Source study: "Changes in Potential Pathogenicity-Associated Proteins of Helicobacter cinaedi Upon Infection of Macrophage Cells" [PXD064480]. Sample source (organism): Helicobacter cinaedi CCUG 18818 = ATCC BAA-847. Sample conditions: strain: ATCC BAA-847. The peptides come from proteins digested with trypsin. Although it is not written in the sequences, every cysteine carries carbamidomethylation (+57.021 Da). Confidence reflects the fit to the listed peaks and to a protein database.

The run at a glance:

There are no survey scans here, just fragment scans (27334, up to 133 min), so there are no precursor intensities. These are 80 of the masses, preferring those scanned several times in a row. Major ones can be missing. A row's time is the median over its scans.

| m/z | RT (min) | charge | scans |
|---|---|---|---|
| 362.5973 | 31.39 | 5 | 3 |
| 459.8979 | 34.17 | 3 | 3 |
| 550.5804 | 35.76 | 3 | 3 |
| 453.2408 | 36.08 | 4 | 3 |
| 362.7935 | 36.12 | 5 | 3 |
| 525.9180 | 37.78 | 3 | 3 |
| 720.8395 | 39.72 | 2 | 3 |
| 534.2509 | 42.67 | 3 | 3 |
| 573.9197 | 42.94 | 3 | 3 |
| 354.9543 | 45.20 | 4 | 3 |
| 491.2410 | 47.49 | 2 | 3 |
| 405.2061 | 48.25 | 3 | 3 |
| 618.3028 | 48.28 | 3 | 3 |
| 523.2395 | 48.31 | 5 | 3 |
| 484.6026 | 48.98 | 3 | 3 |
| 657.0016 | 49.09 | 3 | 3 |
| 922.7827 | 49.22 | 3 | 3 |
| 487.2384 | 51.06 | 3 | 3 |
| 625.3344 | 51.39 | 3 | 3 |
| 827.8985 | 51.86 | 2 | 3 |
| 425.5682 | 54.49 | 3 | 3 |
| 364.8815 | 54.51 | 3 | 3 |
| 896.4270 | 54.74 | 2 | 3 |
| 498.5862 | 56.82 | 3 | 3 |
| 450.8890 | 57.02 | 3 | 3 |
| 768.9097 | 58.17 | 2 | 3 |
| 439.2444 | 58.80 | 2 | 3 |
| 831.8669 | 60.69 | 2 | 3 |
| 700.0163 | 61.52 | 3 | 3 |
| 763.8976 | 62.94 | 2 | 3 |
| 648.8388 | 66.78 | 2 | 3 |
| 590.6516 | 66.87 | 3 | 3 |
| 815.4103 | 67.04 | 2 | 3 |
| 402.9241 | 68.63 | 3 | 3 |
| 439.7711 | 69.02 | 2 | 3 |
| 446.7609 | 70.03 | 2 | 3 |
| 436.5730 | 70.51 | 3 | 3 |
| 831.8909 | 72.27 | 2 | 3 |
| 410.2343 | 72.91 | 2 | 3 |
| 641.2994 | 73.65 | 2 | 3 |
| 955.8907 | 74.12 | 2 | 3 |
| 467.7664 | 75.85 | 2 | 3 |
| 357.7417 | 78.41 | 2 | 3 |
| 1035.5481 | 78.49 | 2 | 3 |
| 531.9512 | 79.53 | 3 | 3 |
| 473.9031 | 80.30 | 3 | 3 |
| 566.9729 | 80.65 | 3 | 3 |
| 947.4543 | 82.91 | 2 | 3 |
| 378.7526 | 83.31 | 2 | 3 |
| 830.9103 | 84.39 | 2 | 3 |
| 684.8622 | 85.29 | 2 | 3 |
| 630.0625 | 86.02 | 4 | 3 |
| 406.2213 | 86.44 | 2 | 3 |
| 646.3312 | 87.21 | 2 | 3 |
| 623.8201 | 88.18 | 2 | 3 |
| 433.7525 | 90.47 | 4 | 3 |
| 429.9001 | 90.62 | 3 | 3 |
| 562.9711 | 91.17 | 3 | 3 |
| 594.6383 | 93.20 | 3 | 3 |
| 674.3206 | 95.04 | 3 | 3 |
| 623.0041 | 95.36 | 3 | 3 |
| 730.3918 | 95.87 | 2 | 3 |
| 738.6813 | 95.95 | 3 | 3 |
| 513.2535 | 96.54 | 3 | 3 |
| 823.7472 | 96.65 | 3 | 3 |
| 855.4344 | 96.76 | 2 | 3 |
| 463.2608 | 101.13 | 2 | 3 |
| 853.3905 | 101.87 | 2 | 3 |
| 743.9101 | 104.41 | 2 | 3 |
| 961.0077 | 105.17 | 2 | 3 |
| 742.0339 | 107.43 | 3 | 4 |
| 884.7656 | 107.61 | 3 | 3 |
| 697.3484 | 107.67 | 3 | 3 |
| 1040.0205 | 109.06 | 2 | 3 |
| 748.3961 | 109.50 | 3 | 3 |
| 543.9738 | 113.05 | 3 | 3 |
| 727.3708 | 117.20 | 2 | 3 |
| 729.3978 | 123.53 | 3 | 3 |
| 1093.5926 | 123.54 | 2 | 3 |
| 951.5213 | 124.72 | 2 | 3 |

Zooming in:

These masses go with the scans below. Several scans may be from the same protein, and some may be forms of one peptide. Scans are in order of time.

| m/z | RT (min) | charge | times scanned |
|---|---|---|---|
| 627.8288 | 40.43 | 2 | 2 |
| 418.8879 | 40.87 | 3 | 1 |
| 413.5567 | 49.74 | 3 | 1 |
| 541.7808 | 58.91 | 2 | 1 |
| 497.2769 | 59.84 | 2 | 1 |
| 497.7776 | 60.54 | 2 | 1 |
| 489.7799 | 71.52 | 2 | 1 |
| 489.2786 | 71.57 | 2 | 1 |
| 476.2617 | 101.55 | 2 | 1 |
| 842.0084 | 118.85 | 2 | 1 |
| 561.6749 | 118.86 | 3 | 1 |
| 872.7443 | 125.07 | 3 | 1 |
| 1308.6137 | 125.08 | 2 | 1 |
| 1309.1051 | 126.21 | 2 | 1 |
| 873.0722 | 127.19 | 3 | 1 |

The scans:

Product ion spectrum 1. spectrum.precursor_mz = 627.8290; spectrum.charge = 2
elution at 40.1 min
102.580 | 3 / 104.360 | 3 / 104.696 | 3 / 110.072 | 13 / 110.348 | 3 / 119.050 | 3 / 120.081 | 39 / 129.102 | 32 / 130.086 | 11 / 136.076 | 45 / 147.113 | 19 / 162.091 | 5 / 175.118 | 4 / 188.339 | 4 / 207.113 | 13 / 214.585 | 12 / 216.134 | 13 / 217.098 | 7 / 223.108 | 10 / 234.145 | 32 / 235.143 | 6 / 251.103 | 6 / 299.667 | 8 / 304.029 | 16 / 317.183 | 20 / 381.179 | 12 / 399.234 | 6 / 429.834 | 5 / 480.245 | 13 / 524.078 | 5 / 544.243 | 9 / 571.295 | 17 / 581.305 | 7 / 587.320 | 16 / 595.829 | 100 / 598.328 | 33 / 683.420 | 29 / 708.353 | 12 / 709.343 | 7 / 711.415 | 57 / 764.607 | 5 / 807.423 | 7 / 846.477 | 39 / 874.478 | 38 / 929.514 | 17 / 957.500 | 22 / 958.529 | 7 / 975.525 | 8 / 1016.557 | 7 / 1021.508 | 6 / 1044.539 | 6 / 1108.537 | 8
Best candidate: RIEAQIYM(ox)SK
Probability: 99%
Other possibilities: none close
From: Protein translocase subunit SecY (secY, A0AAI8MMW8)
Assignments:
102.580 | 3 [none] / 104.360 | 3 [none] / 104.696 | 3 [none] / 110.072 | 13 [none] / 110.348 | 3 [none] / 119.050 | 3 [none] / 120.081 | 39 [none] / 129.102 | 32 [y(1)-H2O] / 130.086 | 11 [y(1)-NH3] / 136.076 | 45 [imm(Y)] / 147.113 | 19 [y(1)] / 162.091 | 5 [none] / 175.118 | 4 [none] / 188.339 | 4 [none] / 207.113 | 13 [none] / 214.585 | 12 [none] / 216.134 | 13 [y(2)-H2O] / 217.098 | 7 [none] / 223.108 | 10 [none] / 234.145 | 32 [y(2)] / 235.143 | 6 [none] / 251.103 | 6 [none] / 299.667 | 8 [b(5)++] / 304.029 | 16 [none] / 317.183 | 20 [y(3)-CH4SO] / 381.179 | 12 [y(3)] / 399.234 | 6 [b(3)] / 429.834 | 5 [none] / 480.245 | 13 [y(4)-CH4SO] / 524.078 | 5 [none] / 544.243 | 9 [y(4)] / 571.295 | 17 [none] / 581.305 | 7 [b(5)-NH3] / 587.320 | 16 [none] / 595.829 | 100 [parent-CH4SO++] / 598.328 | 33 [b(5)] / 683.420 | 29 [a(6)] / 708.353 | 12 [none] / 709.343 | 7 [none] / 711.415 | 57 [b(6)] / 764.607 | 5 [none] / 807.423 | 7 [none] / 846.477 | 39 [a(7)] / 874.478 | 38 [b(7)] / 929.514 | 17 [none] / 957.500 | 22 [none] / 958.529 | 7 [none] / 975.525 | 8 [none] / 1016.557 | 7 [none] / 1021.508 | 6 [b(8)] / 1044.539 | 6 [b(9)-CH4SO] / 1108.537 | 8 [b(9)]

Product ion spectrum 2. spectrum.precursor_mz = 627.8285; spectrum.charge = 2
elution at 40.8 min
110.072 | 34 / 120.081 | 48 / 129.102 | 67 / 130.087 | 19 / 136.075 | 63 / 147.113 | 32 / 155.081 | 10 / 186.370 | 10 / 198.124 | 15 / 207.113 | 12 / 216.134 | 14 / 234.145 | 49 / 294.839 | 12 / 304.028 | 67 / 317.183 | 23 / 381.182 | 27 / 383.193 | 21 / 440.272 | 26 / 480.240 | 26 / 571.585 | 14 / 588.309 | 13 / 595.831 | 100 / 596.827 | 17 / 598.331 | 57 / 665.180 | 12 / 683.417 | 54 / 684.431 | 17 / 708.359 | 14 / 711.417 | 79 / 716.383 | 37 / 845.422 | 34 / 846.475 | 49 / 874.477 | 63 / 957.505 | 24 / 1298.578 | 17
Same precursor as scan 1. Recurring here: that scan's b(5), b(6), b(7), y(1), y(2) and y(3).
Best candidate: RIEAQIYM(ox)SK
Probability: 99%
Other possibilities: none close
From: Protein translocase subunit SecY (secY, A0AAI8MMW8)
Assignments:
110.072 | 34 [none] / 120.081 | 48 [none] / 129.102 | 67 [y(1)-H2O] / 130.087 | 19 [y(1)-NH3] / 136.075 | 63 [imm(Y)] / 147.113 | 32 [y(1)] / 155.081 | 10 [none] / 186.370 | 10 [none] / 198.124 | 15 [none] / 207.113 | 12 [none] / 216.134 | 14 [y(2)-H2O] / 234.145 | 49 [y(2)] / 294.839 | 12 [none] / 304.028 | 67 [none] / 317.183 | 23 [y(3)-CH4SO] / 381.182 | 27 [y(3)] / 383.193 | 21 [none] / 440.272 | 26 [none] / 480.240 | 26 [none] / 571.585 | 14 [none] / 588.309 | 13 [none] / 595.831 | 100 [parent-CH4SO++] / 596.827 | 17 [none] / 598.331 | 57 [b(5)] / 665.180 | 12 [none] / 683.417 | 54 [a(6)] / 684.431 | 17 [none] / 708.359 | 14 [none] / 711.417 | 79 [b(6)] / 716.383 | 37 [none] / 845.422 | 34 [none] / 846.475 | 49 [none] / 874.477 | 63 [b(7)] / 957.505 | 24 [none] / 1298.578 | 17 [none]

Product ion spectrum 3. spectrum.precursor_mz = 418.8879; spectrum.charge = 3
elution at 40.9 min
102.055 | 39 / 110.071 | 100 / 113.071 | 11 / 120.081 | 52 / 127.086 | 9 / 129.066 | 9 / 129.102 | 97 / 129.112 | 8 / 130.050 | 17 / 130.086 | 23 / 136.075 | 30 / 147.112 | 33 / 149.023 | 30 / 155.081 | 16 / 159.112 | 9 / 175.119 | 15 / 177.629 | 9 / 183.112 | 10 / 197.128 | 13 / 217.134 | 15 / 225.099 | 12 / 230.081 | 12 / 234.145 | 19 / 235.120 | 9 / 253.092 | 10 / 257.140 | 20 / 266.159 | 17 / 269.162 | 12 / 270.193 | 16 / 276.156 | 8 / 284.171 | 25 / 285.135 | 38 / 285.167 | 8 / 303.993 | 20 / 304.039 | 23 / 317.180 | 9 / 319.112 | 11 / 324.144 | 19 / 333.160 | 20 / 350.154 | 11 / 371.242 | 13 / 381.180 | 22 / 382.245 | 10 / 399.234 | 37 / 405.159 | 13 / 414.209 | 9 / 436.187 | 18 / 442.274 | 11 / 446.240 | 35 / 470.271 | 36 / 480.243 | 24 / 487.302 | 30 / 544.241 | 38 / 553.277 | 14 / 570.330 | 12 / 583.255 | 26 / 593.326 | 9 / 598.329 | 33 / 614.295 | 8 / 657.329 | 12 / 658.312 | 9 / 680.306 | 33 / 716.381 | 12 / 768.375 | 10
The same neutral mass as scan 2, at another charge and at about the same time. Recurring here: that scan's b(5), y(1), y(2) and y(3).
Best candidate: RIEAQIYM(ox)SK
Probability: 99%
Other possibilities: none close
From: Protein translocase subunit SecY (secY, A0AAI8MMW8)
Assignments:
102.055 | 39 [imm(E)] / 110.071 | 100 [none] / 113.071 | 11 [none] / 120.081 | 52 [none] / 127.086 | 9 [b(2)-NH3++] / 129.066 | 9 [none] / 129.102 | 97 [y(1)-H2O] / 129.112 | 8 [a(1)] / 130.050 | 17 [none] / 130.086 | 23 [y(1)-NH3] / 136.075 | 30 [imm(Y)] / 147.112 | 33 [y(1)] / 149.023 | 30 [none] / 155.081 | 16 [none] / 159.112 | 9 [none] / 175.119 | 15 [none] / 177.629 | 9 [none] / 183.112 | 10 [none] / 197.128 | 13 [none] / 217.134 | 15 [none] / 225.099 | 12 [none] / 230.081 | 12 [none] / 234.145 | 19 [y(2)] / 235.120 | 9 [none] / 253.092 | 10 [none] / 257.140 | 20 [none] / 266.159 | 17 [none] / 269.162 | 12 [none] / 270.193 | 16 [b(2)] / 276.156 | 8 [none] / 284.171 | 25 [none] / 285.135 | 38 [none] / 285.167 | 8 [none] / 303.993 | 20 [none] / 304.039 | 23 [none] / 317.180 | 9 [y(3)-CH4SO] / 319.112 | 11 [none] / 324.144 | 19 [none] / 333.160 | 20 [none] / 350.154 | 11 [none] / 371.242 | 13 [a(3)] / 381.180 | 22 [y(3)] / 382.245 | 10 [none] / 399.234 | 37 [b(3)] / 405.159 | 13 [none] / 414.209 | 9 [none] / 436.187 | 18 [none] / 442.274 | 11 [a(4)] / 446.240 | 35 [none] / 470.271 | 36 [b(4)] / 480.243 | 24 [y(4)-CH4SO] / 487.302 | 30 [none] / 544.241 | 38 [y(4)] / 553.277 | 14 [none] / 570.330 | 12 [none] / 583.255 | 26 [none] / 593.326 | 9 [y(5)-CH4SO] / 598.329 | 33 [b(5)] / 614.295 | 8 [none] / 657.329 | 12 [y(5)] / 658.312 | 9 [none] / 680.306 | 33 [none] / 716.381 | 12 [none] / 768.375 | 10 [none]

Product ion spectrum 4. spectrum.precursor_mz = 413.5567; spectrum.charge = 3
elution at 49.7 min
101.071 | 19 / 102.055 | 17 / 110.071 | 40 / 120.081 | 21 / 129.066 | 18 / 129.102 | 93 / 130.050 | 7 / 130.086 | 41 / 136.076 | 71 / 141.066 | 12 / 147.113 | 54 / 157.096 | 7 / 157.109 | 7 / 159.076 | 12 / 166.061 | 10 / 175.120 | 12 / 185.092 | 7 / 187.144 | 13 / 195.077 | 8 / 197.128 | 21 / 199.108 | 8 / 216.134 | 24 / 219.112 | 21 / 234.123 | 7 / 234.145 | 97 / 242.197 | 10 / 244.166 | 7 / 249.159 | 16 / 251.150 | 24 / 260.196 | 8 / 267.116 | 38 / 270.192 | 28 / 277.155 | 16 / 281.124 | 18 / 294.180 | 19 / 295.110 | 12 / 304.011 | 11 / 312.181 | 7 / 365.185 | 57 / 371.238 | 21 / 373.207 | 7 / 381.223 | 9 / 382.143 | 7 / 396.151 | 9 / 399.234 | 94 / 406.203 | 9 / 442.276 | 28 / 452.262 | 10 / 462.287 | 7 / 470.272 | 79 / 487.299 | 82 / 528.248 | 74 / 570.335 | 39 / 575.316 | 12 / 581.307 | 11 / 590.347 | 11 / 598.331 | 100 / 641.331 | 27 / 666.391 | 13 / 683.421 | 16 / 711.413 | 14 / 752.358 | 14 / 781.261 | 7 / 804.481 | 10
Relative to scan 3, the neutral mass is about 15.99 Da lighter. Shared peaks include scan 3's b(2), b(3), b(4), b(5), y(1) and y(2). Shifted by that mass: that scan's y(3) to 365.185, y(4) to 528.248, y(5) to 641.331.
Best candidate: RIEAQIYMSK
Probability: 99%
Other possibilities: none close
From: Protein translocase subunit SecY (secY, A0AAI8MMW8)
Assignments:
101.071 | 19 [imm(Q)] / 102.055 | 17 [imm(E)] / 110.071 | 40 [none] / 120.081 | 21 [none] / 129.066 | 18 [none] / 129.102 | 93 [y(1)-H2O] / 130.050 | 7 [none] / 130.086 | 41 [y(1)-NH3] / 136.076 | 71 [imm(Y)] / 141.066 | 12 [none] / 147.113 | 54 [y(1)] / 157.096 | 7 [none] / 157.109 | 7 [none] / 159.076 | 12 [none] / 166.061 | 10 [none] / 175.120 | 12 [none] / 185.092 | 7 [none] / 187.144 | 13 [none] / 195.077 | 8 [none] / 197.128 | 21 [none] / 199.108 | 8 [none] / 216.134 | 24 [y(2)-H2O] / 219.112 | 21 [none] / 234.123 | 7 [none] / 234.145 | 97 [y(2)] / 242.197 | 10 [a(2)] / 244.166 | 7 [none] / 249.159 | 16 [int(IY-CO)] / 251.150 | 24 [none] / 260.196 | 8 [none] / 267.116 | 38 [int(YM-CO)] / 270.192 | 28 [b(2)] / 277.155 | 16 [int(IY)] / 281.124 | 18 [none] / 294.180 | 19 [none] / 295.110 | 12 [int(YM)] / 304.011 | 11 [none] / 312.181 | 7 [none] / 365.185 | 57 [y(3)] / 371.238 | 21 [a(3)] / 373.207 | 7 [none] / 381.223 | 9 [b(3)-H2O] / 382.143 | 7 [int(YMS)] / 396.151 | 9 [none] / 399.234 | 94 [b(3)] / 406.203 | 9 [none] / 442.276 | 28 [a(4)] / 452.262 | 10 [b(4)-H2O] / 462.287 | 7 [none] / 470.272 | 79 [b(4)] / 487.299 | 82 [none] / 528.248 | 74 [y(4)] / 570.335 | 39 [a(5)] / 575.316 | 12 [none] / 581.307 | 11 [b(5)-NH3] / 590.347 | 11 [none] / 598.331 | 100 [b(5)] / 641.331 | 27 [y(5)] / 666.391 | 13 [none] / 683.421 | 16 [a(6)] / 711.413 | 14 [b(6)] / 752.358 | 14 [y(6)-NH3] / 781.261 | 7 [none] / 804.481 | 10 [none]

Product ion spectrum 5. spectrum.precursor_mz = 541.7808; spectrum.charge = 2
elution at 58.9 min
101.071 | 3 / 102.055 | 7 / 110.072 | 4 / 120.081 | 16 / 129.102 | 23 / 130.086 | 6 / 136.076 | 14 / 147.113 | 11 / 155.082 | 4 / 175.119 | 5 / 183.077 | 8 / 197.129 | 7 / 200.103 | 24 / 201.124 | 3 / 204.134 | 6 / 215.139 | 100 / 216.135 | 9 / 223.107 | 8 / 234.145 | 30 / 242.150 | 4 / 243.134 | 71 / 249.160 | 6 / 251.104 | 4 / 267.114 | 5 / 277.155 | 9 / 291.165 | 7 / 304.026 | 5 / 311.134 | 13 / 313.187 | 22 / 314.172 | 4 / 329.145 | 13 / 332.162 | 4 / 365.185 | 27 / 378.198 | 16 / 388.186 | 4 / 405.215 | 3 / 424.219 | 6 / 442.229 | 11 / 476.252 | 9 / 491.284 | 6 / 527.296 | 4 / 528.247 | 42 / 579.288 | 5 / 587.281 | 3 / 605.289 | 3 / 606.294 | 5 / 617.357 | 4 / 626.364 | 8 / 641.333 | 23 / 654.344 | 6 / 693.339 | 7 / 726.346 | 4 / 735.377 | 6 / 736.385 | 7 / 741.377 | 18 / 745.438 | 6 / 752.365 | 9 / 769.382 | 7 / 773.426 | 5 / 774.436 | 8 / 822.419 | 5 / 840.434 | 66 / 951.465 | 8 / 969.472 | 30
Against scan 4, the neutral mass is about 156.10 Da lighter. The peaks in common include that scan's y(1), y(2), y(3), y(4) and y(5). Moved by the same mass: scan 4's b(3) to 243.134 (b(2) here), b(4) to 314.172 (b(3) here), b(5) to 442.229 (b(4) here).
Best candidate: IEAQIYMSK
Probability: 99%
Other possibilities: none close
From: Protein translocase subunit SecY (secY, A0AAI8MMW8)
Assignments:
101.071 | 3 [imm(Q)] / 102.055 | 7 [imm(E)] / 110.072 | 4 [none] / 120.081 | 16 [none] / 129.102 | 23 [y(1)-H2O] / 130.086 | 6 [y(1)-NH3] / 136.076 | 14 [imm(Y)] / 147.113 | 11 [y(1)] / 155.082 | 4 [none] / 175.119 | 5 [none] / 183.077 | 8 [none] / 197.129 | 7 [none] / 200.103 | 24 [int(AQ)] / 201.124 | 3 [none] / 204.134 | 6 [none] / 215.139 | 100 [a(2)] / 216.135 | 9 [y(2)-H2O] / 223.107 | 8 [none] / 234.145 | 30 [y(2)] / 242.150 | 4 [int(QI)] / 243.134 | 71 [b(2)] / 249.160 | 6 [int(IY-CO)] / 251.104 | 4 [none] / 267.114 | 5 [none] / 277.155 | 9 [int(IY)] / 291.165 | 7 [none] / 304.026 | 5 [none] / 311.134 | 13 [int(EAQ-H2O)] / 313.187 | 22 [int(AQI)] / 314.172 | 4 [b(3)] / 329.145 | 13 [int(EAQ)] / 332.162 | 4 [none] / 365.185 | 27 [y(3)] / 378.198 | 16 [none] / 388.186 | 4 [none] / 405.215 | 3 [int(QIY)] / 424.219 | 6 [b(4)-H2O] / 442.229 | 11 [b(4)] / 476.252 | 9 [int(AQIY)] / 491.284 | 6 [none] / 527.296 | 4 [none] / 528.247 | 42 [y(4)] / 579.288 | 5 [none] / 587.281 | 3 [none] / 605.289 | 3 [none] / 606.294 | 5 [none] / 617.357 | 4 [none] / 626.364 | 8 [none] / 641.333 | 23 [y(5)] / 654.344 | 6 [none] / 693.339 | 7 [none] / 726.346 | 4 [none] / 735.377 | 6 [none] / 736.385 | 7 [none] / 741.377 | 18 [none] / 745.438 | 6 [none] / 752.365 | 9 [y(6)-NH3] / 769.382 | 7 [none] / 773.426 | 5 [none] / 774.436 | 8 [none] / 822.419 | 5 [y(7)-H2O] / 840.434 | 66 [y(7)] / 951.465 | 8 [y(8)-H2O] / 969.472 | 30 [y(8)]
Looks chimeric with: RGDVVVFIPPHEQK (3+), giving b(5) 527.296, b(6) 626.364, y(6) 735.377, b(7) 773.426

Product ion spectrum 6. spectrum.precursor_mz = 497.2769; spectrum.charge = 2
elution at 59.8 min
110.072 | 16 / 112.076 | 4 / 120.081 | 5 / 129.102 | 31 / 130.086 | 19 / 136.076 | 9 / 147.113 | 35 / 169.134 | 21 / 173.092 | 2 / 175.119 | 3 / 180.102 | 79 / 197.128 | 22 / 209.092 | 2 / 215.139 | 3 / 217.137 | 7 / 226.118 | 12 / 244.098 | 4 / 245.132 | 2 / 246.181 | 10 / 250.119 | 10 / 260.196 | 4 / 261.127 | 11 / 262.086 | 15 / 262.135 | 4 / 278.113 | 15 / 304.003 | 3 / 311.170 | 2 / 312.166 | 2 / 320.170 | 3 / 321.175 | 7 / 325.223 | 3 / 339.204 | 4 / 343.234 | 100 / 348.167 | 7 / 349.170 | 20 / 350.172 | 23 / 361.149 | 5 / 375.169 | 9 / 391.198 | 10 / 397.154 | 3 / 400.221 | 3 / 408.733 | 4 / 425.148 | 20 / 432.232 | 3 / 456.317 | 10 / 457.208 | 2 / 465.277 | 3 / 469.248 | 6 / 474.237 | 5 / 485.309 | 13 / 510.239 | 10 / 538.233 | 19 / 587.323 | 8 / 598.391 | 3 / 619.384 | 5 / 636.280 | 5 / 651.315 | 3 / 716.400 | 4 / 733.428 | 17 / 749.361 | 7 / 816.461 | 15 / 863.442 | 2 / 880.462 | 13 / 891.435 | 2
Best candidate: IM(ox)NYIPVK
Probability: 99%
Other possibilities: none close
From: Protein translocase subunit SecY (secY, A0AAI8MMW8)
Assignments:
110.072 | 16 [none] / 112.076 | 4 [none] / 120.081 | 5 [none] / 129.102 | 31 [y(1)-H2O] / 130.086 | 19 [y(1)-NH3] / 136.076 | 9 [imm(Y)] / 147.113 | 35 [y(1)] / 169.134 | 21 [none] / 173.092 | 2 [none] / 175.119 | 3 [none] / 180.102 | 79 [none] / 197.128 | 22 [b(2)-CH4SO] / 209.092 | 2 [none] / 215.139 | 3 [none] / 217.137 | 7 [none] / 226.118 | 12 [none] / 244.098 | 4 [none] / 245.132 | 2 [none] / 246.181 | 10 [y(2)] / 250.119 | 10 [none] / 260.196 | 4 [none] / 261.127 | 11 [b(2)] / 262.086 | 15 [none] / 262.135 | 4 [none] / 278.113 | 15 [none] / 304.003 | 3 [none] / 311.170 | 2 [b(3)-CH4SO] / 312.166 | 2 [none] / 320.170 | 3 [none] / 321.175 | 7 [none] / 325.223 | 3 [y(3)-H2O] / 339.204 | 4 [none] / 343.234 | 100 [y(3)] / 348.167 | 7 [none] / 349.170 | 20 [none] / 350.172 | 23 [none] / 361.149 | 5 [none] / 375.169 | 9 [b(3)] / 391.198 | 10 [int(NYI)] / 397.154 | 3 [none] / 400.221 | 3 [none] / 408.733 | 4 [none] / 425.148 | 20 [int(M(ox)NY)] / 432.232 | 3 [none] / 456.317 | 10 [y(4)] / 457.208 | 2 [none] / 465.277 | 3 [parent-CH4SO++] / 469.248 | 6 [none] / 474.237 | 5 [b(4)-CH4SO] / 485.309 | 13 [none] / 510.239 | 10 [a(4)] / 538.233 | 19 [b(4)] / 587.323 | 8 [b(5)-CH4SO] / 598.391 | 3 [none] / 619.384 | 5 [y(5)] / 636.280 | 5 [none] / 651.315 | 3 [b(5)] / 716.400 | 4 [y(6)-NH3] / 733.428 | 17 [y(6)] / 749.361 | 7 [none] / 816.461 | 15 [y(7)-CH4SO] / 863.442 | 2 [none] / 880.462 | 13 [y(7)] / 891.435 | 2 [none]

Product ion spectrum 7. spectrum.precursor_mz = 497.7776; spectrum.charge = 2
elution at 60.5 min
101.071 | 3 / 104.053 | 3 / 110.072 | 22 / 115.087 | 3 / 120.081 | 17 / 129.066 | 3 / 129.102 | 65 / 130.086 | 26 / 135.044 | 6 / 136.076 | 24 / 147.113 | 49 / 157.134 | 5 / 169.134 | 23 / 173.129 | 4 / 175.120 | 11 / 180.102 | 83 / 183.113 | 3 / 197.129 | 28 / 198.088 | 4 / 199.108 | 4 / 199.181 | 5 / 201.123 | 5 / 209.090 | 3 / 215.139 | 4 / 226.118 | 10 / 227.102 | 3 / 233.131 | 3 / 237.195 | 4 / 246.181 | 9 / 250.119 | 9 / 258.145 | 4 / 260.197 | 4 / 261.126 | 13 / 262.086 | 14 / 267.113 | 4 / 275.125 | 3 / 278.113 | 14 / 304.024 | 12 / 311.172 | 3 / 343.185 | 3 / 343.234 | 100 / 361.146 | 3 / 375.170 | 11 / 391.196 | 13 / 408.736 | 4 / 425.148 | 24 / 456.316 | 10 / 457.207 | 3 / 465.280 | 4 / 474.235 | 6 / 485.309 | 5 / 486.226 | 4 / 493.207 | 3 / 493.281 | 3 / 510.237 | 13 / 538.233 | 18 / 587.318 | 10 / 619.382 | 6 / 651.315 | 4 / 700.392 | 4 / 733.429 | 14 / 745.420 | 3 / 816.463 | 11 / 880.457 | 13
Best candidate: IM(ox)NYIPVK isolated at M+1
Probability: 99%
Other possibilities: none close
From: Protein translocase subunit SecY (secY, A0AAI8MMW8)
Assignments:
101.071 | 3 [none] / 104.053 | 3 [imm(M)] / 110.072 | 22 [none] / 115.087 | 3 [none] / 120.081 | 17 [none] / 129.066 | 3 [none] / 129.102 | 65 [y(1)-H2O] / 130.086 | 26 [y(1)-NH3] / 135.044 | 6 [none] / 136.076 | 24 [imm(Y)] / 147.113 | 49 [y(1)] / 157.134 | 5 [none] / 169.134 | 23 [none] / 173.129 | 4 [none] / 175.120 | 11 [none] / 180.102 | 83 [none] / 183.113 | 3 [none] / 197.129 | 28 [b(2)-CH4SO] / 198.088 | 4 [none] / 199.108 | 4 [none] / 199.181 | 5 [none] / 201.123 | 5 [none] / 209.090 | 3 [none] / 215.139 | 4 [none] / 226.118 | 10 [none] / 227.102 | 3 [none] / 233.131 | 3 [a(2)] / 237.195 | 4 [none] / 246.181 | 9 [y(2)] / 250.119 | 9 [none] / 258.145 | 4 [none] / 260.197 | 4 [none] / 261.126 | 13 [b(2)] / 262.086 | 14 [none] / 267.113 | 4 [none] / 275.125 | 3 [none] / 278.113 | 14 [none] / 304.024 | 12 [none] / 311.172 | 3 [b(3)-CH4SO] / 343.185 | 3 [none] / 343.234 | 100 [y(3)] / 361.146 | 3 [none] / 375.170 | 11 [b(3)] / 391.196 | 13 [int(NYI)] / 408.736 | 4 [none] / 425.148 | 24 [int(M(ox)NY)] / 456.316 | 10 [y(4)] / 457.207 | 3 [none] / 465.280 | 4 [none] / 474.235 | 6 [b(4)-CH4SO] / 485.309 | 5 [none] / 486.226 | 4 [none] / 493.207 | 3 [none] / 493.281 | 3 [none] / 510.237 | 13 [a(4)] / 538.233 | 18 [b(4)] / 587.318 | 10 [b(5)-CH4SO] / 619.382 | 6 [y(5)] / 651.315 | 4 [b(5)] / 700.392 | 4 [none] / 733.429 | 14 [y(6)] / 745.420 | 3 [none] / 816.463 | 11 [y(7)-CH4SO] / 880.457 | 13 [y(7)]

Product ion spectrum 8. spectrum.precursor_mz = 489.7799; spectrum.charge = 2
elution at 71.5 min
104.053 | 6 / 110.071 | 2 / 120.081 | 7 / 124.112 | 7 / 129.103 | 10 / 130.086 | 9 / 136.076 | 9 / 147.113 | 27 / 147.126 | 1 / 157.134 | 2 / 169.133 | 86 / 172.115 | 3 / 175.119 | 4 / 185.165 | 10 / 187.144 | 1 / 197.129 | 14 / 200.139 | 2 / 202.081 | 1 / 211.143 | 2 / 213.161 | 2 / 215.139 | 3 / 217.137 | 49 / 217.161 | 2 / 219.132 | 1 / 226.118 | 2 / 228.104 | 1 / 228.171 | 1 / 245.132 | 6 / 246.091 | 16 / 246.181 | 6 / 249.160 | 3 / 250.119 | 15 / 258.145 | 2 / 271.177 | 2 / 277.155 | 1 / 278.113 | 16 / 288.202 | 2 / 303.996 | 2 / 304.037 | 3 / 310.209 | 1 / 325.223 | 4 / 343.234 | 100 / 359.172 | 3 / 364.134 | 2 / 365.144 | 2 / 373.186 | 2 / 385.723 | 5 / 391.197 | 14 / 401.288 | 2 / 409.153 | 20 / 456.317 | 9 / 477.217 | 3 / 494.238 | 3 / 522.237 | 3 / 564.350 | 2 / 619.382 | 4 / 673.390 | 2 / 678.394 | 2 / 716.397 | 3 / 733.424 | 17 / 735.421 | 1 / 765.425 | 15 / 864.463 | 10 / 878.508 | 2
Best candidate: IMNYIPVK isolated at M+1
Probability: 99%
Other possibilities: none close
From: Protein translocase subunit SecY (secY, A0AAI8MMW8)
Assignments:
104.053 | 6 [imm(M)] / 110.071 | 2 [none] / 120.081 | 7 [none] / 124.112 | 7 [none] / 129.103 | 10 [y(1)-H2O] / 130.086 | 9 [y(1)-NH3] / 136.076 | 9 [imm(Y)] / 147.113 | 27 [y(1)] / 147.126 | 1 [none] / 157.134 | 2 [none] / 169.133 | 86 [int(PV-CO)] / 172.115 | 3 [none] / 175.119 | 4 [none] / 185.165 | 10 [none] / 187.144 | 1 [none] / 197.129 | 14 [int(PV)] / 200.139 | 2 [none] / 202.081 | 1 [none] / 211.143 | 2 [int(IP)] / 213.161 | 2 [none] / 215.139 | 3 [none] / 217.137 | 49 [a(2)] / 217.161 | 2 [none] / 219.132 | 1 [none] / 226.118 | 2 [none] / 228.104 | 1 [none] / 228.171 | 1 [y(2)-H2O] / 245.132 | 6 [b(2)] / 246.091 | 16 [int(MN)] / 246.181 | 6 [y(2)] / 249.160 | 3 [int(YI-CO)] / 250.119 | 15 [int(NY-CO)] / 258.145 | 2 [none] / 271.177 | 2 [none] / 277.155 | 1 [int(YI)] / 278.113 | 16 [int(NY)] / 288.202 | 2 [none] / 303.996 | 2 [none] / 304.037 | 3 [none] / 310.209 | 1 [none] / 325.223 | 4 [y(3)-H2O] / 343.234 | 100 [y(3)] / 359.172 | 3 [b(3)] / 364.134 | 2 [none] / 365.144 | 2 [none] / 373.186 | 2 [none] / 385.723 | 5 [none] / 391.197 | 14 [int(NYI)] / 401.288 | 2 [none] / 409.153 | 20 [int(MNY)] / 456.317 | 9 [y(4)] / 477.217 | 3 [none] / 494.238 | 3 [none] / 522.237 | 3 [b(4)] / 564.350 | 2 [none] / 619.382 | 4 [y(5)] / 673.390 | 2 [none] / 678.394 | 2 [none] / 716.397 | 3 [y(6)-NH3] / 733.424 | 17 [y(6)] / 735.421 | 1 [none] / 765.425 | 15 [none] / 864.463 | 10 [y(7)] / 878.508 | 2 [none]

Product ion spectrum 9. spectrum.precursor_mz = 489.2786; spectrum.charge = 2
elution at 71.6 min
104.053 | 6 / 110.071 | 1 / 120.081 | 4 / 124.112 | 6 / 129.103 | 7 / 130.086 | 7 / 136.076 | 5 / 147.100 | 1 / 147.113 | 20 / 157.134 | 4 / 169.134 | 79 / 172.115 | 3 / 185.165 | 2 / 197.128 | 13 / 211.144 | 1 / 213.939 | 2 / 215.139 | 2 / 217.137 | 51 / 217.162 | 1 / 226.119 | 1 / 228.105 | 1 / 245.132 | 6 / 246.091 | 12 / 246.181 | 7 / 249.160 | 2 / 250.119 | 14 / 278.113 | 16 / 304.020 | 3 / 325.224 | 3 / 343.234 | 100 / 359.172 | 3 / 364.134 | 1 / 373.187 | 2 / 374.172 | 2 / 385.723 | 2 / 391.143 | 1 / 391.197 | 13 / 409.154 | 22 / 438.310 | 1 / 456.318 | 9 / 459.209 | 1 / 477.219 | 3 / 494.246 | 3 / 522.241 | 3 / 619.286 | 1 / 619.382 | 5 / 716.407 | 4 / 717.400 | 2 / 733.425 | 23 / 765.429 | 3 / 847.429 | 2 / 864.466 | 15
Against scan 6, this peptide measures about 16.00 Da lighter. Recurring here: that scan's y(1), y(2), y(3), y(4), y(5) and y(6). Moved by the same mass: scan 6's b(2) to 245.132, b(3) to 359.172, b(4) to 522.241, y(7) to 864.466.
Best candidate: IMNYIPVK
Probability: 99%
Other possibilities: none close
From: Protein translocase subunit SecY (secY, A0AAI8MMW8)
Assignments:
104.053 | 6 [imm(M)] / 110.071 | 1 [none] / 120.081 | 4 [none] / 124.112 | 6 [none] / 129.103 | 7 [y(1)-H2O] / 130.086 | 7 [y(1)-NH3] / 136.076 | 5 [imm(Y)] / 147.100 | 1 [none] / 147.113 | 20 [y(1)] / 157.134 | 4 [none] / 169.134 | 79 [int(PV-CO)] / 172.115 | 3 [none] / 185.165 | 2 [none] / 197.128 | 13 [int(PV)] / 211.144 | 1 [int(IP)] / 213.939 | 2 [none] / 215.139 | 2 [none] / 217.137 | 51 [a(2)] / 217.162 | 1 [none] / 226.119 | 1 [none] / 228.105 | 1 [none] / 245.132 | 6 [b(2)] / 246.091 | 12 [int(MN)] / 246.181 | 7 [y(2)] / 249.160 | 2 [none] / 250.119 | 14 [int(NY-CO)] / 278.113 | 16 [int(NY)] / 304.020 | 3 [none] / 325.224 | 3 [y(3)-H2O] / 343.234 | 100 [y(3)] / 359.172 | 3 [b(3)] / 364.134 | 1 [none] / 373.187 | 2 [none] / 374.172 | 2 [none] / 385.723 | 2 [none] / 391.143 | 1 [none] / 391.197 | 13 [int(NYI)] / 409.154 | 22 [int(MNY)] / 438.310 | 1 [y(4)-H2O] / 456.318 | 9 [y(4)] / 459.209 | 1 [none] / 477.219 | 3 [none] / 494.246 | 3 [a(4)] / 522.241 | 3 [b(4)] / 619.286 | 1 [none] / 619.382 | 5 [y(5)] / 716.407 | 4 [none] / 717.400 | 2 [none] / 733.425 | 23 [y(6)] / 765.429 | 3 [none] / 847.429 | 2 [none] / 864.466 | 15 [y(7)]

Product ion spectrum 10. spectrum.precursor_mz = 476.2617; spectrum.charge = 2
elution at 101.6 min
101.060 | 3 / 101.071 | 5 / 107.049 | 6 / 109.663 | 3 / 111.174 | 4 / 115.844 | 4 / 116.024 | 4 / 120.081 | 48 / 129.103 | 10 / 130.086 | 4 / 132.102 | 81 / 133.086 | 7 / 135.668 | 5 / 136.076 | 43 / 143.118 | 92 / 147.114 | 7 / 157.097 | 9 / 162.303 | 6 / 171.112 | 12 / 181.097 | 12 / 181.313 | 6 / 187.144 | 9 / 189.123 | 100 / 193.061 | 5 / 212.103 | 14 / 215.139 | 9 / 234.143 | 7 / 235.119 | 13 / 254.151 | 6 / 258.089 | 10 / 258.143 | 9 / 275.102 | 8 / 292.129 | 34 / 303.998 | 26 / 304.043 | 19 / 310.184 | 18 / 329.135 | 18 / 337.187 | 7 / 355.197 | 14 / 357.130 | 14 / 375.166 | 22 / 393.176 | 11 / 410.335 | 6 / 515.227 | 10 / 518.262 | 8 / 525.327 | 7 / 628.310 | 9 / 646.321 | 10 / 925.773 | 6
Best candidate: YQTLSAVGL
Probability: 70%
Other possibilities: none close
From: Protein translocase subunit SecY (secY, A0AAI8MMW8), if the peptide is right
Assignments:
101.060 | 3 [none] / 101.071 | 5 [imm(Q)] / 107.049 | 6 [none] / 109.663 | 3 [none] / 111.174 | 4 [none] / 115.844 | 4 [none] / 116.024 | 4 [none] / 120.081 | 48 [none] / 129.103 | 10 [none] / 130.086 | 4 [none] / 132.102 | 81 [y(1)] / 133.086 | 7 [none] / 135.668 | 5 [none] / 136.076 | 43 [imm(Y)] / 143.118 | 92 [none] / 147.114 | 7 [none] / 157.097 | 9 [none] / 162.303 | 6 [none] / 171.112 | 12 [y(2)-H2O] / 181.097 | 12 [none] / 181.313 | 6 [none] / 187.144 | 9 [none] / 189.123 | 100 [y(2)] / 193.061 | 5 [none] / 212.103 | 14 [none] / 215.139 | 9 [none] / 234.143 | 7 [none] / 235.119 | 13 [none] / 254.151 | 6 [none] / 258.089 | 10 [none] / 258.143 | 9 [int(SAV)] / 275.102 | 8 [b(2)-NH3] / 292.129 | 34 [b(2)] / 303.998 | 26 [none] / 304.043 | 19 [none] / 310.184 | 18 [none] / 329.135 | 18 [none] / 337.187 | 7 [none] / 355.197 | 14 [none] / 357.130 | 14 [none] / 375.166 | 22 [b(3)-H2O] / 393.176 | 11 [b(3)] / 410.335 | 6 [none] / 515.227 | 10 [none] / 518.262 | 8 [none] / 525.327 | 7 [none] / 628.310 | 9 [none] / 646.321 | 10 [b(6)-H2O] / 925.773 | 6 [none]

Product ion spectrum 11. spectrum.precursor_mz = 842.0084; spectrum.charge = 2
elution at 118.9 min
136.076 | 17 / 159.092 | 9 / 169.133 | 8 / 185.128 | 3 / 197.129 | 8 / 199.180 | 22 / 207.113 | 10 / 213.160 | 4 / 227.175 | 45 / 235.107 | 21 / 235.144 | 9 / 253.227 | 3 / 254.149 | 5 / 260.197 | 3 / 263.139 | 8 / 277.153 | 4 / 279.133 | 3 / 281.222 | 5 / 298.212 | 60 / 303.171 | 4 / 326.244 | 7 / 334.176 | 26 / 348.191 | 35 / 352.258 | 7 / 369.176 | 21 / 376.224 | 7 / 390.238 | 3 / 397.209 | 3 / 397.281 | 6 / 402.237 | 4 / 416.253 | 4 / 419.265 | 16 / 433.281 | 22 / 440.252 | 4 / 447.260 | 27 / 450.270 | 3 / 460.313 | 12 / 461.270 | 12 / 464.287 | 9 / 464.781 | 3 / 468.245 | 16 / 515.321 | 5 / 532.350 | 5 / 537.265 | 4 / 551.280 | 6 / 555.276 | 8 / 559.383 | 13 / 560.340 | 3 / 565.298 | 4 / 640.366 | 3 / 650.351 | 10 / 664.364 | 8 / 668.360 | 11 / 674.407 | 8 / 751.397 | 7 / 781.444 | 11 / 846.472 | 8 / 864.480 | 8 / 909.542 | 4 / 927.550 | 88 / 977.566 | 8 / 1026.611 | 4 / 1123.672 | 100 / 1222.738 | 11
Best candidate: ILAYVPVPGVDVSIIK
Probability: 99%
Other possibilities: none close
From: Protein translocase subunit SecY (secY, A0AAI8MMW8)
Assignments:
136.076 | 17 [imm(Y)] / 159.092 | 9 [none] / 169.133 | 8 [int(VP-CO)] / 185.128 | 3 [int(LA)] / 197.129 | 8 [int(VP)] / 199.180 | 22 [a(2)] / 207.113 | 10 [int(AY-CO)] / 213.160 | 4 [none] / 227.175 | 45 [b(2)] / 235.107 | 21 [int(AY)] / 235.144 | 9 [int(YV-CO)] / 253.227 | 3 [none] / 254.149 | 5 [int(VPG)] / 260.197 | 3 [y(2)] / 263.139 | 8 [int(YV)] / 277.153 | 4 [none] / 279.133 | 3 [none] / 281.222 | 5 [none] / 298.212 | 60 [b(3)] / 303.171 | 4 [none] / 326.244 | 7 [none] / 334.176 | 26 [int(AYV)] / 348.191 | 35 [int(LAY)] / 352.258 | 7 [none] / 369.176 | 21 [int(PGVD)] / 376.224 | 7 [none] / 390.238 | 3 [none] / 397.209 | 3 [none] / 397.281 | 6 [none] / 402.237 | 4 [none] / 416.253 | 4 [none] / 419.265 | 16 [none] / 433.281 | 22 [a(4)] / 440.252 | 4 [none] / 447.260 | 27 [int(LAYV)] / 450.270 | 3 [int(PVPGV)] / 460.313 | 12 [y(4)] / 461.270 | 12 [b(4)] / 464.287 | 9 [none] / 464.781 | 3 [none] / 468.245 | 16 [int(PGVDV)] / 515.321 | 5 [none] / 532.350 | 5 [a(5)] / 537.265 | 4 [none] / 551.280 | 6 [none] / 555.276 | 8 [int(PGVDVS)] / 559.383 | 13 [y(5)] / 560.340 | 3 [b(5)] / 565.298 | 4 [int(PVPGVD)] / 640.366 | 3 [none] / 650.351 | 10 [none] / 664.364 | 8 [none] / 668.360 | 11 [none] / 674.407 | 8 [y(6)] / 751.397 | 7 [none] / 781.444 | 11 [none] / 846.472 | 8 [none] / 864.480 | 8 [none] / 909.542 | 4 [y(9)-H2O] / 927.550 | 88 [y(9)] / 977.566 | 8 [none] / 1026.611 | 4 [y(10)] / 1123.672 | 100 [y(11)] / 1222.738 | 11 [y(12)]

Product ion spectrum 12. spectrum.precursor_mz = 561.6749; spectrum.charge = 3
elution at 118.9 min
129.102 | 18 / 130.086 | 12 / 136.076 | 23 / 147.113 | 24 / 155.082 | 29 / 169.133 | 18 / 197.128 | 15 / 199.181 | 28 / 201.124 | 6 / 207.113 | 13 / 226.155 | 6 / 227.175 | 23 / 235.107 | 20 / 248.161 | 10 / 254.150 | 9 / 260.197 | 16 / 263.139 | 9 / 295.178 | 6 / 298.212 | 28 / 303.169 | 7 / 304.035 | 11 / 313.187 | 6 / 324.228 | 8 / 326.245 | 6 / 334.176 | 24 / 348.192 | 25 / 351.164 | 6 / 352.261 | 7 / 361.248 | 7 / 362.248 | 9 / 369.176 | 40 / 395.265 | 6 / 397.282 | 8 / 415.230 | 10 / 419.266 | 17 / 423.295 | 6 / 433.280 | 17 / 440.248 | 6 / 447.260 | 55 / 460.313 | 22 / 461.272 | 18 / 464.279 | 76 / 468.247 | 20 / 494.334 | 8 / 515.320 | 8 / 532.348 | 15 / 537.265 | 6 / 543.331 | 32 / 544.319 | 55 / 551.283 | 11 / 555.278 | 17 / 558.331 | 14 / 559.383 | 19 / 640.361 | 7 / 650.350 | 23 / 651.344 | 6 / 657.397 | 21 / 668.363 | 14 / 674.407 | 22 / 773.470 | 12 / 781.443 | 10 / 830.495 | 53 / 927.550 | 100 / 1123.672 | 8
The same neutral mass as scan 11, at another charge and at about the same time. The peaks in common include that scan's b(3), b(4), y(2), y(4), y(5), y(6), y(9) and y(11).
Best candidate: ILAYVPVPGVDVSIIK
Probability: 99%
Other possibilities: none close
From: Protein translocase subunit SecY (secY, A0AAI8MMW8)
Assignments:
129.102 | 18 [y(1)-H2O] / 130.086 | 12 [y(1)-NH3] / 136.076 | 23 [imm(Y)] / 147.113 | 24 [y(1)] / 155.082 | 29 [int(PG)] / 169.133 | 18 [int(VP-CO)] / 197.128 | 15 [int(VP)] / 199.181 | 28 [a(2)] / 201.124 | 6 [int(SI)] / 207.113 | 13 [int(AY-CO)] / 226.155 | 6 [none] / 227.175 | 23 [b(2)] / 235.107 | 20 [int(AY)] / 248.161 | 10 [none] / 254.150 | 9 [int(VPG)] / 260.197 | 16 [y(2)] / 263.139 | 9 [int(YV)] / 295.178 | 6 [none] / 298.212 | 28 [b(3)] / 303.169 | 7 [none] / 304.035 | 11 [none] / 313.187 | 6 [none] / 324.228 | 8 [none] / 326.245 | 6 [none] / 334.176 | 24 [int(AYV)] / 348.192 | 25 [int(LAY)] / 351.164 | 6 [none] / 352.261 | 7 [none] / 361.248 | 7 [none] / 362.248 | 9 [none] / 369.176 | 40 [int(PGVD)] / 395.265 | 6 [none] / 397.282 | 8 [none] / 415.230 | 10 [none] / 419.266 | 17 [none] / 423.295 | 6 [none] / 433.280 | 17 [a(4)] / 440.248 | 6 [none] / 447.260 | 55 [int(LAYV)] / 460.313 | 22 [y(4)] / 461.272 | 18 [b(4)] / 464.279 | 76 [y(9)++] / 468.247 | 20 [int(PGVDV)] / 494.334 | 8 [none] / 515.320 | 8 [none] / 532.348 | 15 [none] / 537.265 | 6 [none] / 543.331 | 32 [none] / 544.319 | 55 [none] / 551.283 | 11 [none] / 555.278 | 17 [int(PGVDVS)] / 558.331 | 14 [none] / 559.383 | 19 [y(5)] / 640.361 | 7 [none] / 650.350 | 23 [none] / 651.344 | 6 [none] / 657.397 | 21 [b(6)] / 668.363 | 14 [none] / 674.407 | 22 [y(6)] / 773.470 | 12 [y(7)] / 781.443 | 10 [none] / 830.495 | 53 [y(8)] / 927.550 | 100 [y(9)] / 1123.672 | 8 [y(11)]

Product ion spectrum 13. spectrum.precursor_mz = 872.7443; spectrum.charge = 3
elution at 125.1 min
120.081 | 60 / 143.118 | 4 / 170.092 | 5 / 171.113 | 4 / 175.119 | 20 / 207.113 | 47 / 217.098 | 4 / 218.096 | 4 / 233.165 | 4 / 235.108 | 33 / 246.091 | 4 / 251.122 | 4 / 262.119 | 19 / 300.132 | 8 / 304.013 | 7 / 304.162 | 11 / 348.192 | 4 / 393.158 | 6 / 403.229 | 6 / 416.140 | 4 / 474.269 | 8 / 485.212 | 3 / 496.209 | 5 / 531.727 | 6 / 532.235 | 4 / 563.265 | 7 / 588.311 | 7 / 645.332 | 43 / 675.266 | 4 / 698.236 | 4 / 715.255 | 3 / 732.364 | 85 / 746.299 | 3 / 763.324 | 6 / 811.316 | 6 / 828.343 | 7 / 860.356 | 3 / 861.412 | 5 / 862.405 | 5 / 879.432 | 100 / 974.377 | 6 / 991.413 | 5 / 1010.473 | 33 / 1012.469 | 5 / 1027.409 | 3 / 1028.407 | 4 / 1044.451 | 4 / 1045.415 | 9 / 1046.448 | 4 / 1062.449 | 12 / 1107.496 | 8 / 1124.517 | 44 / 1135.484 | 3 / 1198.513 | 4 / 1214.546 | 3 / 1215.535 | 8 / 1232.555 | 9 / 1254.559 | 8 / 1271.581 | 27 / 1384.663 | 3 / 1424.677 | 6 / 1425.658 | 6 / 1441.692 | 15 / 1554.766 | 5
Best candidate: SFIDDNANNALGLFNMFSGNAVER
Probability: 99%
Other possibilities: none close
From: Protein translocase subunit SecY (secY, A0AAI8MMW8)
Assignments:
120.081 | 60 [imm(F)] / 143.118 | 4 [int(LG-CO)] / 170.092 | 5 [none] / 171.113 | 4 [int(LG)] / 175.119 | 20 [y(1)] / 207.113 | 47 [a(2)] / 217.098 | 4 [b(2)-H2O] / 218.096 | 4 [int(NM-CO)] / 233.165 | 4 [none] / 235.108 | 33 [b(2)] / 246.091 | 4 [int(NM)] / 251.122 | 4 [none] / 262.119 | 19 [int(FN)] / 300.132 | 8 [int(NAN)] / 304.013 | 7 [none] / 304.162 | 11 [y(2)] / 348.192 | 4 [b(3)] / 393.158 | 6 [int(FNM)] / 403.229 | 6 [y(3)] / 416.140 | 4 [int(DDNA)] / 474.269 | 8 [y(4)] / 485.212 | 3 [none] / 496.209 | 5 [none] / 531.727 | 6 [none] / 532.235 | 4 [none] / 563.265 | 7 [none] / 588.311 | 7 [y(5)] / 645.332 | 43 [y(6)] / 675.266 | 4 [b(6)-NH3] / 698.236 | 4 [none] / 715.255 | 3 [none] / 732.364 | 85 [y(7)] / 746.299 | 3 [b(7)-NH3] / 763.324 | 6 [b(7)] / 811.316 | 6 [none] / 828.343 | 7 [none] / 860.356 | 3 [none] / 861.412 | 5 [none] / 862.405 | 5 [y(8)-NH3] / 879.432 | 100 [y(8)] / 974.377 | 6 [b(9)-NH3] / 991.413 | 5 [b(9)] / 1010.473 | 33 [y(9)] / 1012.469 | 5 [none] / 1027.409 | 3 [none] / 1028.407 | 4 [none] / 1044.451 | 4 [none] / 1045.415 | 9 [b(10)-NH3] / 1046.448 | 4 [none] / 1062.449 | 12 [b(10)] / 1107.496 | 8 [y(10)-NH3] / 1124.517 | 44 [y(10)] / 1135.484 | 3 [none] / 1198.513 | 4 [none] / 1214.546 | 3 [b(12)-H2O] / 1215.535 | 8 [b(12)-NH3] / 1232.555 | 9 [b(12)] / 1254.559 | 8 [y(11)-NH3] / 1271.581 | 27 [y(11)] / 1384.663 | 3 [y(12)] / 1424.677 | 6 [none] / 1425.658 | 6 [none] / 1441.692 | 15 [y(13)] / 1554.766 | 5 [y(14)]

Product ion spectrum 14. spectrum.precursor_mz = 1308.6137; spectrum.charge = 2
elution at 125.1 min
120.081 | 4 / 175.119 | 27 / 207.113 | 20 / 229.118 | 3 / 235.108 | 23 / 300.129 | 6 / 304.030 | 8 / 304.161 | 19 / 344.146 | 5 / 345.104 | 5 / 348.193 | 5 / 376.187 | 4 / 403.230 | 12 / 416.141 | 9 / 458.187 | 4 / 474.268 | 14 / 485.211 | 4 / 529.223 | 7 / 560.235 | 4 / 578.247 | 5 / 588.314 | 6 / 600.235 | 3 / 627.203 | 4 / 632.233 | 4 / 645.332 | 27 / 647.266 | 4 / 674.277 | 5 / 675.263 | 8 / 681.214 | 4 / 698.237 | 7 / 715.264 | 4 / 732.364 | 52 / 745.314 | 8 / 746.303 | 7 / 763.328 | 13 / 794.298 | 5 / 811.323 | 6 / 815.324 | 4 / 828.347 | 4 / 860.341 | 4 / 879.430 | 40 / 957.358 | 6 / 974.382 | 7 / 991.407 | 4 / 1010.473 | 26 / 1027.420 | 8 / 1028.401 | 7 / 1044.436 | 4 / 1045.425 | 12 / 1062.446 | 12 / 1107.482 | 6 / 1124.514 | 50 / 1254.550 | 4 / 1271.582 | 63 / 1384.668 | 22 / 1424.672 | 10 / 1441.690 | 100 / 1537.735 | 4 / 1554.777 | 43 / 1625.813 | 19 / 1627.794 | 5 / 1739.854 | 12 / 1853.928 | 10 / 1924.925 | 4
The same neutral mass as scan 13, in a different charge state and at about the same time. Recurring here: that scan's y(7), y(8), y(9), y(10), y(11), y(12), y(13) and y(14).
Best candidate: SFIDDNANNALGLFNMFSGNAVER
Probability: 99%
Other possibilities: none close
From: Protein translocase subunit SecY (secY, A0AAI8MMW8)
Assignments:
120.081 | 4 [imm(F)] / 175.119 | 27 [y(1)] / 207.113 | 20 [a(2)] / 229.118 | 3 [int(ID)] / 235.108 | 23 [b(2)] / 300.129 | 6 [int(NAN)] / 304.030 | 8 [none] / 304.161 | 19 [y(2)] / 344.146 | 5 [int(IDD)] / 345.104 | 5 [int(DDN)] / 348.193 | 5 [b(3)] / 376.187 | 4 [int(FID)] / 403.230 | 12 [y(3)] / 416.141 | 9 [int(DDNA)] / 458.187 | 4 [int(IDDN)] / 474.268 | 14 [y(4)] / 485.211 | 4 [none] / 529.223 | 7 [none] / 560.235 | 4 [b(5)-H2O] / 578.247 | 5 [b(5)] / 588.314 | 6 [y(5)] / 600.235 | 3 [none] / 627.203 | 4 [none] / 632.233 | 4 [none] / 645.332 | 27 [y(6)] / 647.266 | 4 [none] / 674.277 | 5 [b(6)-H2O] / 675.263 | 8 [b(6)-NH3] / 681.214 | 4 [none] / 698.237 | 7 [none] / 715.264 | 4 [none] / 732.364 | 52 [y(7)] / 745.314 | 8 [b(7)-H2O] / 746.303 | 7 [b(7)-NH3] / 763.328 | 13 [b(7)] / 794.298 | 5 [none] / 811.323 | 6 [none] / 815.324 | 4 [none] / 828.347 | 4 [none] / 860.341 | 4 [b(8)-NH3] / 879.430 | 40 [y(8)] / 957.358 | 6 [none] / 974.382 | 7 [b(9)-NH3] / 991.407 | 4 [b(9)] / 1010.473 | 26 [y(9)] / 1027.420 | 8 [none] / 1028.401 | 7 [none] / 1044.436 | 4 [b(10)-H2O] / 1045.425 | 12 [b(10)-NH3] / 1062.446 | 12 [b(10)] / 1107.482 | 6 [y(10)-NH3] / 1124.514 | 50 [y(10)] / 1254.550 | 4 [y(11)-NH3] / 1271.582 | 63 [y(11)] / 1384.668 | 22 [y(12)] / 1424.672 | 10 [y(13)-NH3] / 1441.690 | 100 [y(13)] / 1537.735 | 4 [y(14)-NH3] / 1554.777 | 43 [y(14)] / 1625.813 | 19 [y(15)] / 1627.794 | 5 [none] / 1739.854 | 12 [y(16)] / 1853.928 | 10 [none] / 1924.925 | 4 [y(18)]

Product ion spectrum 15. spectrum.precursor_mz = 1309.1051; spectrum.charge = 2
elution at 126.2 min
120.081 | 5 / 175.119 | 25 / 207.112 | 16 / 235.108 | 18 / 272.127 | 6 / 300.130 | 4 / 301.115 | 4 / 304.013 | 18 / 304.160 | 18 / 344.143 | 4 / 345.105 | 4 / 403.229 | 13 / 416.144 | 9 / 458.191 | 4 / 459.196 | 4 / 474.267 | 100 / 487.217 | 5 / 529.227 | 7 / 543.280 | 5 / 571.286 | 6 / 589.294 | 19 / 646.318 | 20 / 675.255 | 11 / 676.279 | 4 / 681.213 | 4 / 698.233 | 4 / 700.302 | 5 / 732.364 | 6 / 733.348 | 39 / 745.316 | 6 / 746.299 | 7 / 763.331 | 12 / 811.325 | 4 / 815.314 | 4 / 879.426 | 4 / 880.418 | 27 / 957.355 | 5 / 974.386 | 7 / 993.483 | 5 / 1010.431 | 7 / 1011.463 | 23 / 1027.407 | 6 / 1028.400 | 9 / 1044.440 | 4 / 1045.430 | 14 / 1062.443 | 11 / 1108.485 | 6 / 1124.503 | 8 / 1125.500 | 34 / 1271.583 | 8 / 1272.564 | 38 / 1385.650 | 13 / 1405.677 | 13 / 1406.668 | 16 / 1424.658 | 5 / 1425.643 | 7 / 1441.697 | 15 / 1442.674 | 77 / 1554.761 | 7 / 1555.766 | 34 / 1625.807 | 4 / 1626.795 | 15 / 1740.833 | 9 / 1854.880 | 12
Compared with scan 14, this peptide measures about 0.98 Da heavier. The peaks in common include that scan's b(2), b(7), b(10), y(1), y(2), y(3) and y(4). Shifted by that mass: that scan's y(5) to 589.294, y(6) to 646.318, y(7) to 733.348, y(8) to 880.418, y(9) to 1011.463.
Best candidate: SFIDDNANNALGLFNMFSGN(deam)AVER
Probability: 99%
Other possibilities: none close
From: Protein translocase subunit SecY (secY, A0AAI8MMW8)
Assignments:
120.081 | 5 [imm(F)] / 175.119 | 25 [y(1)] / 207.112 | 16 [a(2)] / 235.108 | 18 [b(2)] / 272.127 | 6 [none] / 300.130 | 4 [int(NAN)] / 301.115 | 4 [int(DNA)] / 304.013 | 18 [none] / 304.160 | 18 [y(2)] / 344.143 | 4 [int(IDD)] / 345.105 | 4 [int(DDN)] / 403.229 | 13 [y(3)] / 416.144 | 9 [int(DDNA)] / 458.191 | 4 [int(IDDN)] / 459.196 | 4 [none] / 474.267 | 100 [y(4)] / 487.217 | 5 [none] / 529.227 | 7 [none] / 543.280 | 5 [none] / 571.286 | 6 [y(5)-H2O] / 589.294 | 19 [y(5)] / 646.318 | 20 [y(6)] / 675.255 | 11 [b(6)-NH3] / 676.279 | 4 [none] / 681.213 | 4 [none] / 698.233 | 4 [none] / 700.302 | 5 [none] / 732.364 | 6 [none] / 733.348 | 39 [y(7)] / 745.316 | 6 [b(7)-H2O] / 746.299 | 7 [b(7)-NH3] / 763.331 | 12 [b(7)] / 811.325 | 4 [none] / 815.314 | 4 [none] / 879.426 | 4 [none] / 880.418 | 27 [y(8)] / 957.355 | 5 [none] / 974.386 | 7 [b(9)-NH3] / 993.483 | 5 [none] / 1010.431 | 7 [none] / 1011.463 | 23 [y(9)] / 1027.407 | 6 [none] / 1028.400 | 9 [none] / 1044.440 | 4 [b(10)-H2O] / 1045.430 | 14 [b(10)-NH3] / 1062.443 | 11 [b(10)] / 1108.485 | 6 [y(10)-NH3] / 1124.503 | 8 [none] / 1125.500 | 34 [y(10)] / 1271.583 | 8 [none] / 1272.564 | 38 [y(11)] / 1385.650 | 13 [y(12)] / 1405.677 | 13 [none] / 1406.668 | 16 [none] / 1424.658 | 5 [y(13)-H2O] / 1425.643 | 7 [y(13)-NH3] / 1441.697 | 15 [none] / 1442.674 | 77 [y(13)] / 1554.761 | 7 [none] / 1555.766 | 34 [y(14)] / 1625.807 | 4 [none] / 1626.795 | 15 [y(15)] / 1740.833 | 9 [y(16)] / 1854.880 | 12 [y(17)]

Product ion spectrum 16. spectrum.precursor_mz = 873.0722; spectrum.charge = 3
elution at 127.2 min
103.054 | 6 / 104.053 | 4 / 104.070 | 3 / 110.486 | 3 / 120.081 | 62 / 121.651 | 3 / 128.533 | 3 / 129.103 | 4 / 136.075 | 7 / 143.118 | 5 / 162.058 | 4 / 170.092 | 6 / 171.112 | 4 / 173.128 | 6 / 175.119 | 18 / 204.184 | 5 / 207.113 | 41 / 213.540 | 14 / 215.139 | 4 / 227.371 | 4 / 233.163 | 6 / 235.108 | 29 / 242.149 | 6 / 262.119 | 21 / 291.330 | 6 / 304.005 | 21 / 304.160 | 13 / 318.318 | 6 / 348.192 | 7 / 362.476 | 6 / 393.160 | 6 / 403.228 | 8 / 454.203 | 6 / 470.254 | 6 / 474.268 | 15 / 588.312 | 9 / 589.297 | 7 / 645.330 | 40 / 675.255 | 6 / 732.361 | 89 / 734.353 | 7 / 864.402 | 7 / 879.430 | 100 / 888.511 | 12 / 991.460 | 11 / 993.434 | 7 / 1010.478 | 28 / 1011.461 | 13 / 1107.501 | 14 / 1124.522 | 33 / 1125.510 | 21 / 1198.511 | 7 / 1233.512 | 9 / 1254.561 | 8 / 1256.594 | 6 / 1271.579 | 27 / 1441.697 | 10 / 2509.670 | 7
Best candidate: SFIDDN(deam)ANNALGLFNMFSGNAVER
Probability: 35%
Other possibilities: SFIDDNAN(deam)NALGLFNMFSGNAVER - 30%; SFIDDNANN(deam)ALGLFNMFSGNAVER - 25%
From: Protein translocase subunit SecY (secY, A0AAI8MMW8)
Assignments, taking the likeliest candidate:
103.054 | 6 [none] / 104.053 | 4 [imm(M)] / 104.070 | 3 [none] / 110.486 | 3 [none] / 120.081 | 62 [imm(F)] / 121.651 | 3 [none] / 128.533 | 3 [none] / 129.103 | 4 [none] / 136.075 | 7 [none] / 143.118 | 5 [int(LG-CO)] / 162.058 | 4 [none] / 170.092 | 6 [none] / 171.112 | 4 [int(LG)] / 173.128 | 6 [none] / 175.119 | 18 [y(1)] / 204.184 | 5 [none] / 207.113 | 41 [a(2)] / 213.540 | 14 [none] / 215.139 | 4 [none] / 227.371 | 4 [none] / 233.163 | 6 [none] / 235.108 | 29 [b(2)] / 242.149 | 6 [int(ALG)] / 262.119 | 21 [int(FN)] / 291.330 | 6 [none] / 304.005 | 21 [none] / 304.160 | 13 [y(2)] / 318.318 | 6 [none] / 348.192 | 7 [b(3)] / 362.476 | 6 [none] / 393.160 | 6 [int(FNM)] / 403.228 | 8 [y(3)] / 454.203 | 6 [none] / 470.254 | 6 [none] / 474.268 | 15 [y(4)] / 588.312 | 9 [y(5)] / 589.297 | 7 [none] / 645.330 | 40 [y(6)] / 675.255 | 6 [b(6)-H2O] / 732.361 | 89 [y(7)] / 734.353 | 7 [none] / 864.402 | 7 [none] / 879.430 | 100 [y(8)] / 888.511 | 12 [none] / 991.460 | 11 [none] / 993.434 | 7 [y(9)-NH3] / 1010.478 | 28 [y(9)] / 1011.461 | 13 [y(19)-H2O++] / 1107.501 | 14 [y(10)-NH3] / 1124.522 | 33 [y(10)] / 1125.510 | 21 [none] / 1198.511 | 7 [none] / 1233.512 | 9 [none] / 1254.561 | 8 [y(11)-NH3] / 1256.594 | 6 [y(23)-H2O++] / 1271.579 | 27 [y(11)] / 1441.697 | 10 [y(13)] / 2509.670 | 7 [none]

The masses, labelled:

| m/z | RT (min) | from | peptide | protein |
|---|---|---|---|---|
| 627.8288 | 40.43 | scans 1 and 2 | RIEAQIYM(ox)SK | secY |
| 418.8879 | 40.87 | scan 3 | RIEAQIYM(ox)SK | secY |
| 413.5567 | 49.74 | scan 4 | RIEAQIYMSK | secY |
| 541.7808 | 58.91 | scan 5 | IEAQIYMSK | secY |
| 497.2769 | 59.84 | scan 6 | IM(ox)NYIPVK | secY |
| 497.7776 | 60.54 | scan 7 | IM(ox)NYIPVK isolated at M+1 | secY |
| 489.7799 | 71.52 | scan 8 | IMNYIPVK isolated at M+1 | secY |
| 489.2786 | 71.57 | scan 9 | IMNYIPVK | secY |
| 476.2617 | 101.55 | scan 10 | YQTLSAVGL (uncertain) | secY, if the peptide is right |
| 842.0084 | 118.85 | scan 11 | ILAYVPVPGVDVSIIK | secY |
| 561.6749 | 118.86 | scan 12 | ILAYVPVPGVDVSIIK | secY |
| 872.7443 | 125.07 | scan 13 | SFIDDNANNALGLFNMFSGNAVER | secY |
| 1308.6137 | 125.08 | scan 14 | SFIDDNANNALGLFNMFSGNAVER | secY |
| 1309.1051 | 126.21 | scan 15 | SFIDDNANNALGLFNMFSGN(deam)AVER | secY |
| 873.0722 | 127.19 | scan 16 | SFIDDN(deam)ANNALGLFNMFSGNAVER (uncertain) | secY |

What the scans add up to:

- Scans 1, 2, 3, 4, 5, 6, 7, 8, 9, 11, 12, 13, 14, 15 and 16: 5 peptides of Protein translocase subunit SecY (secY, A0AAI8MMW8). These scans cover residues 21-60, 244-251 and 398-407 of its 416 residues. Scan 10 may belong here too.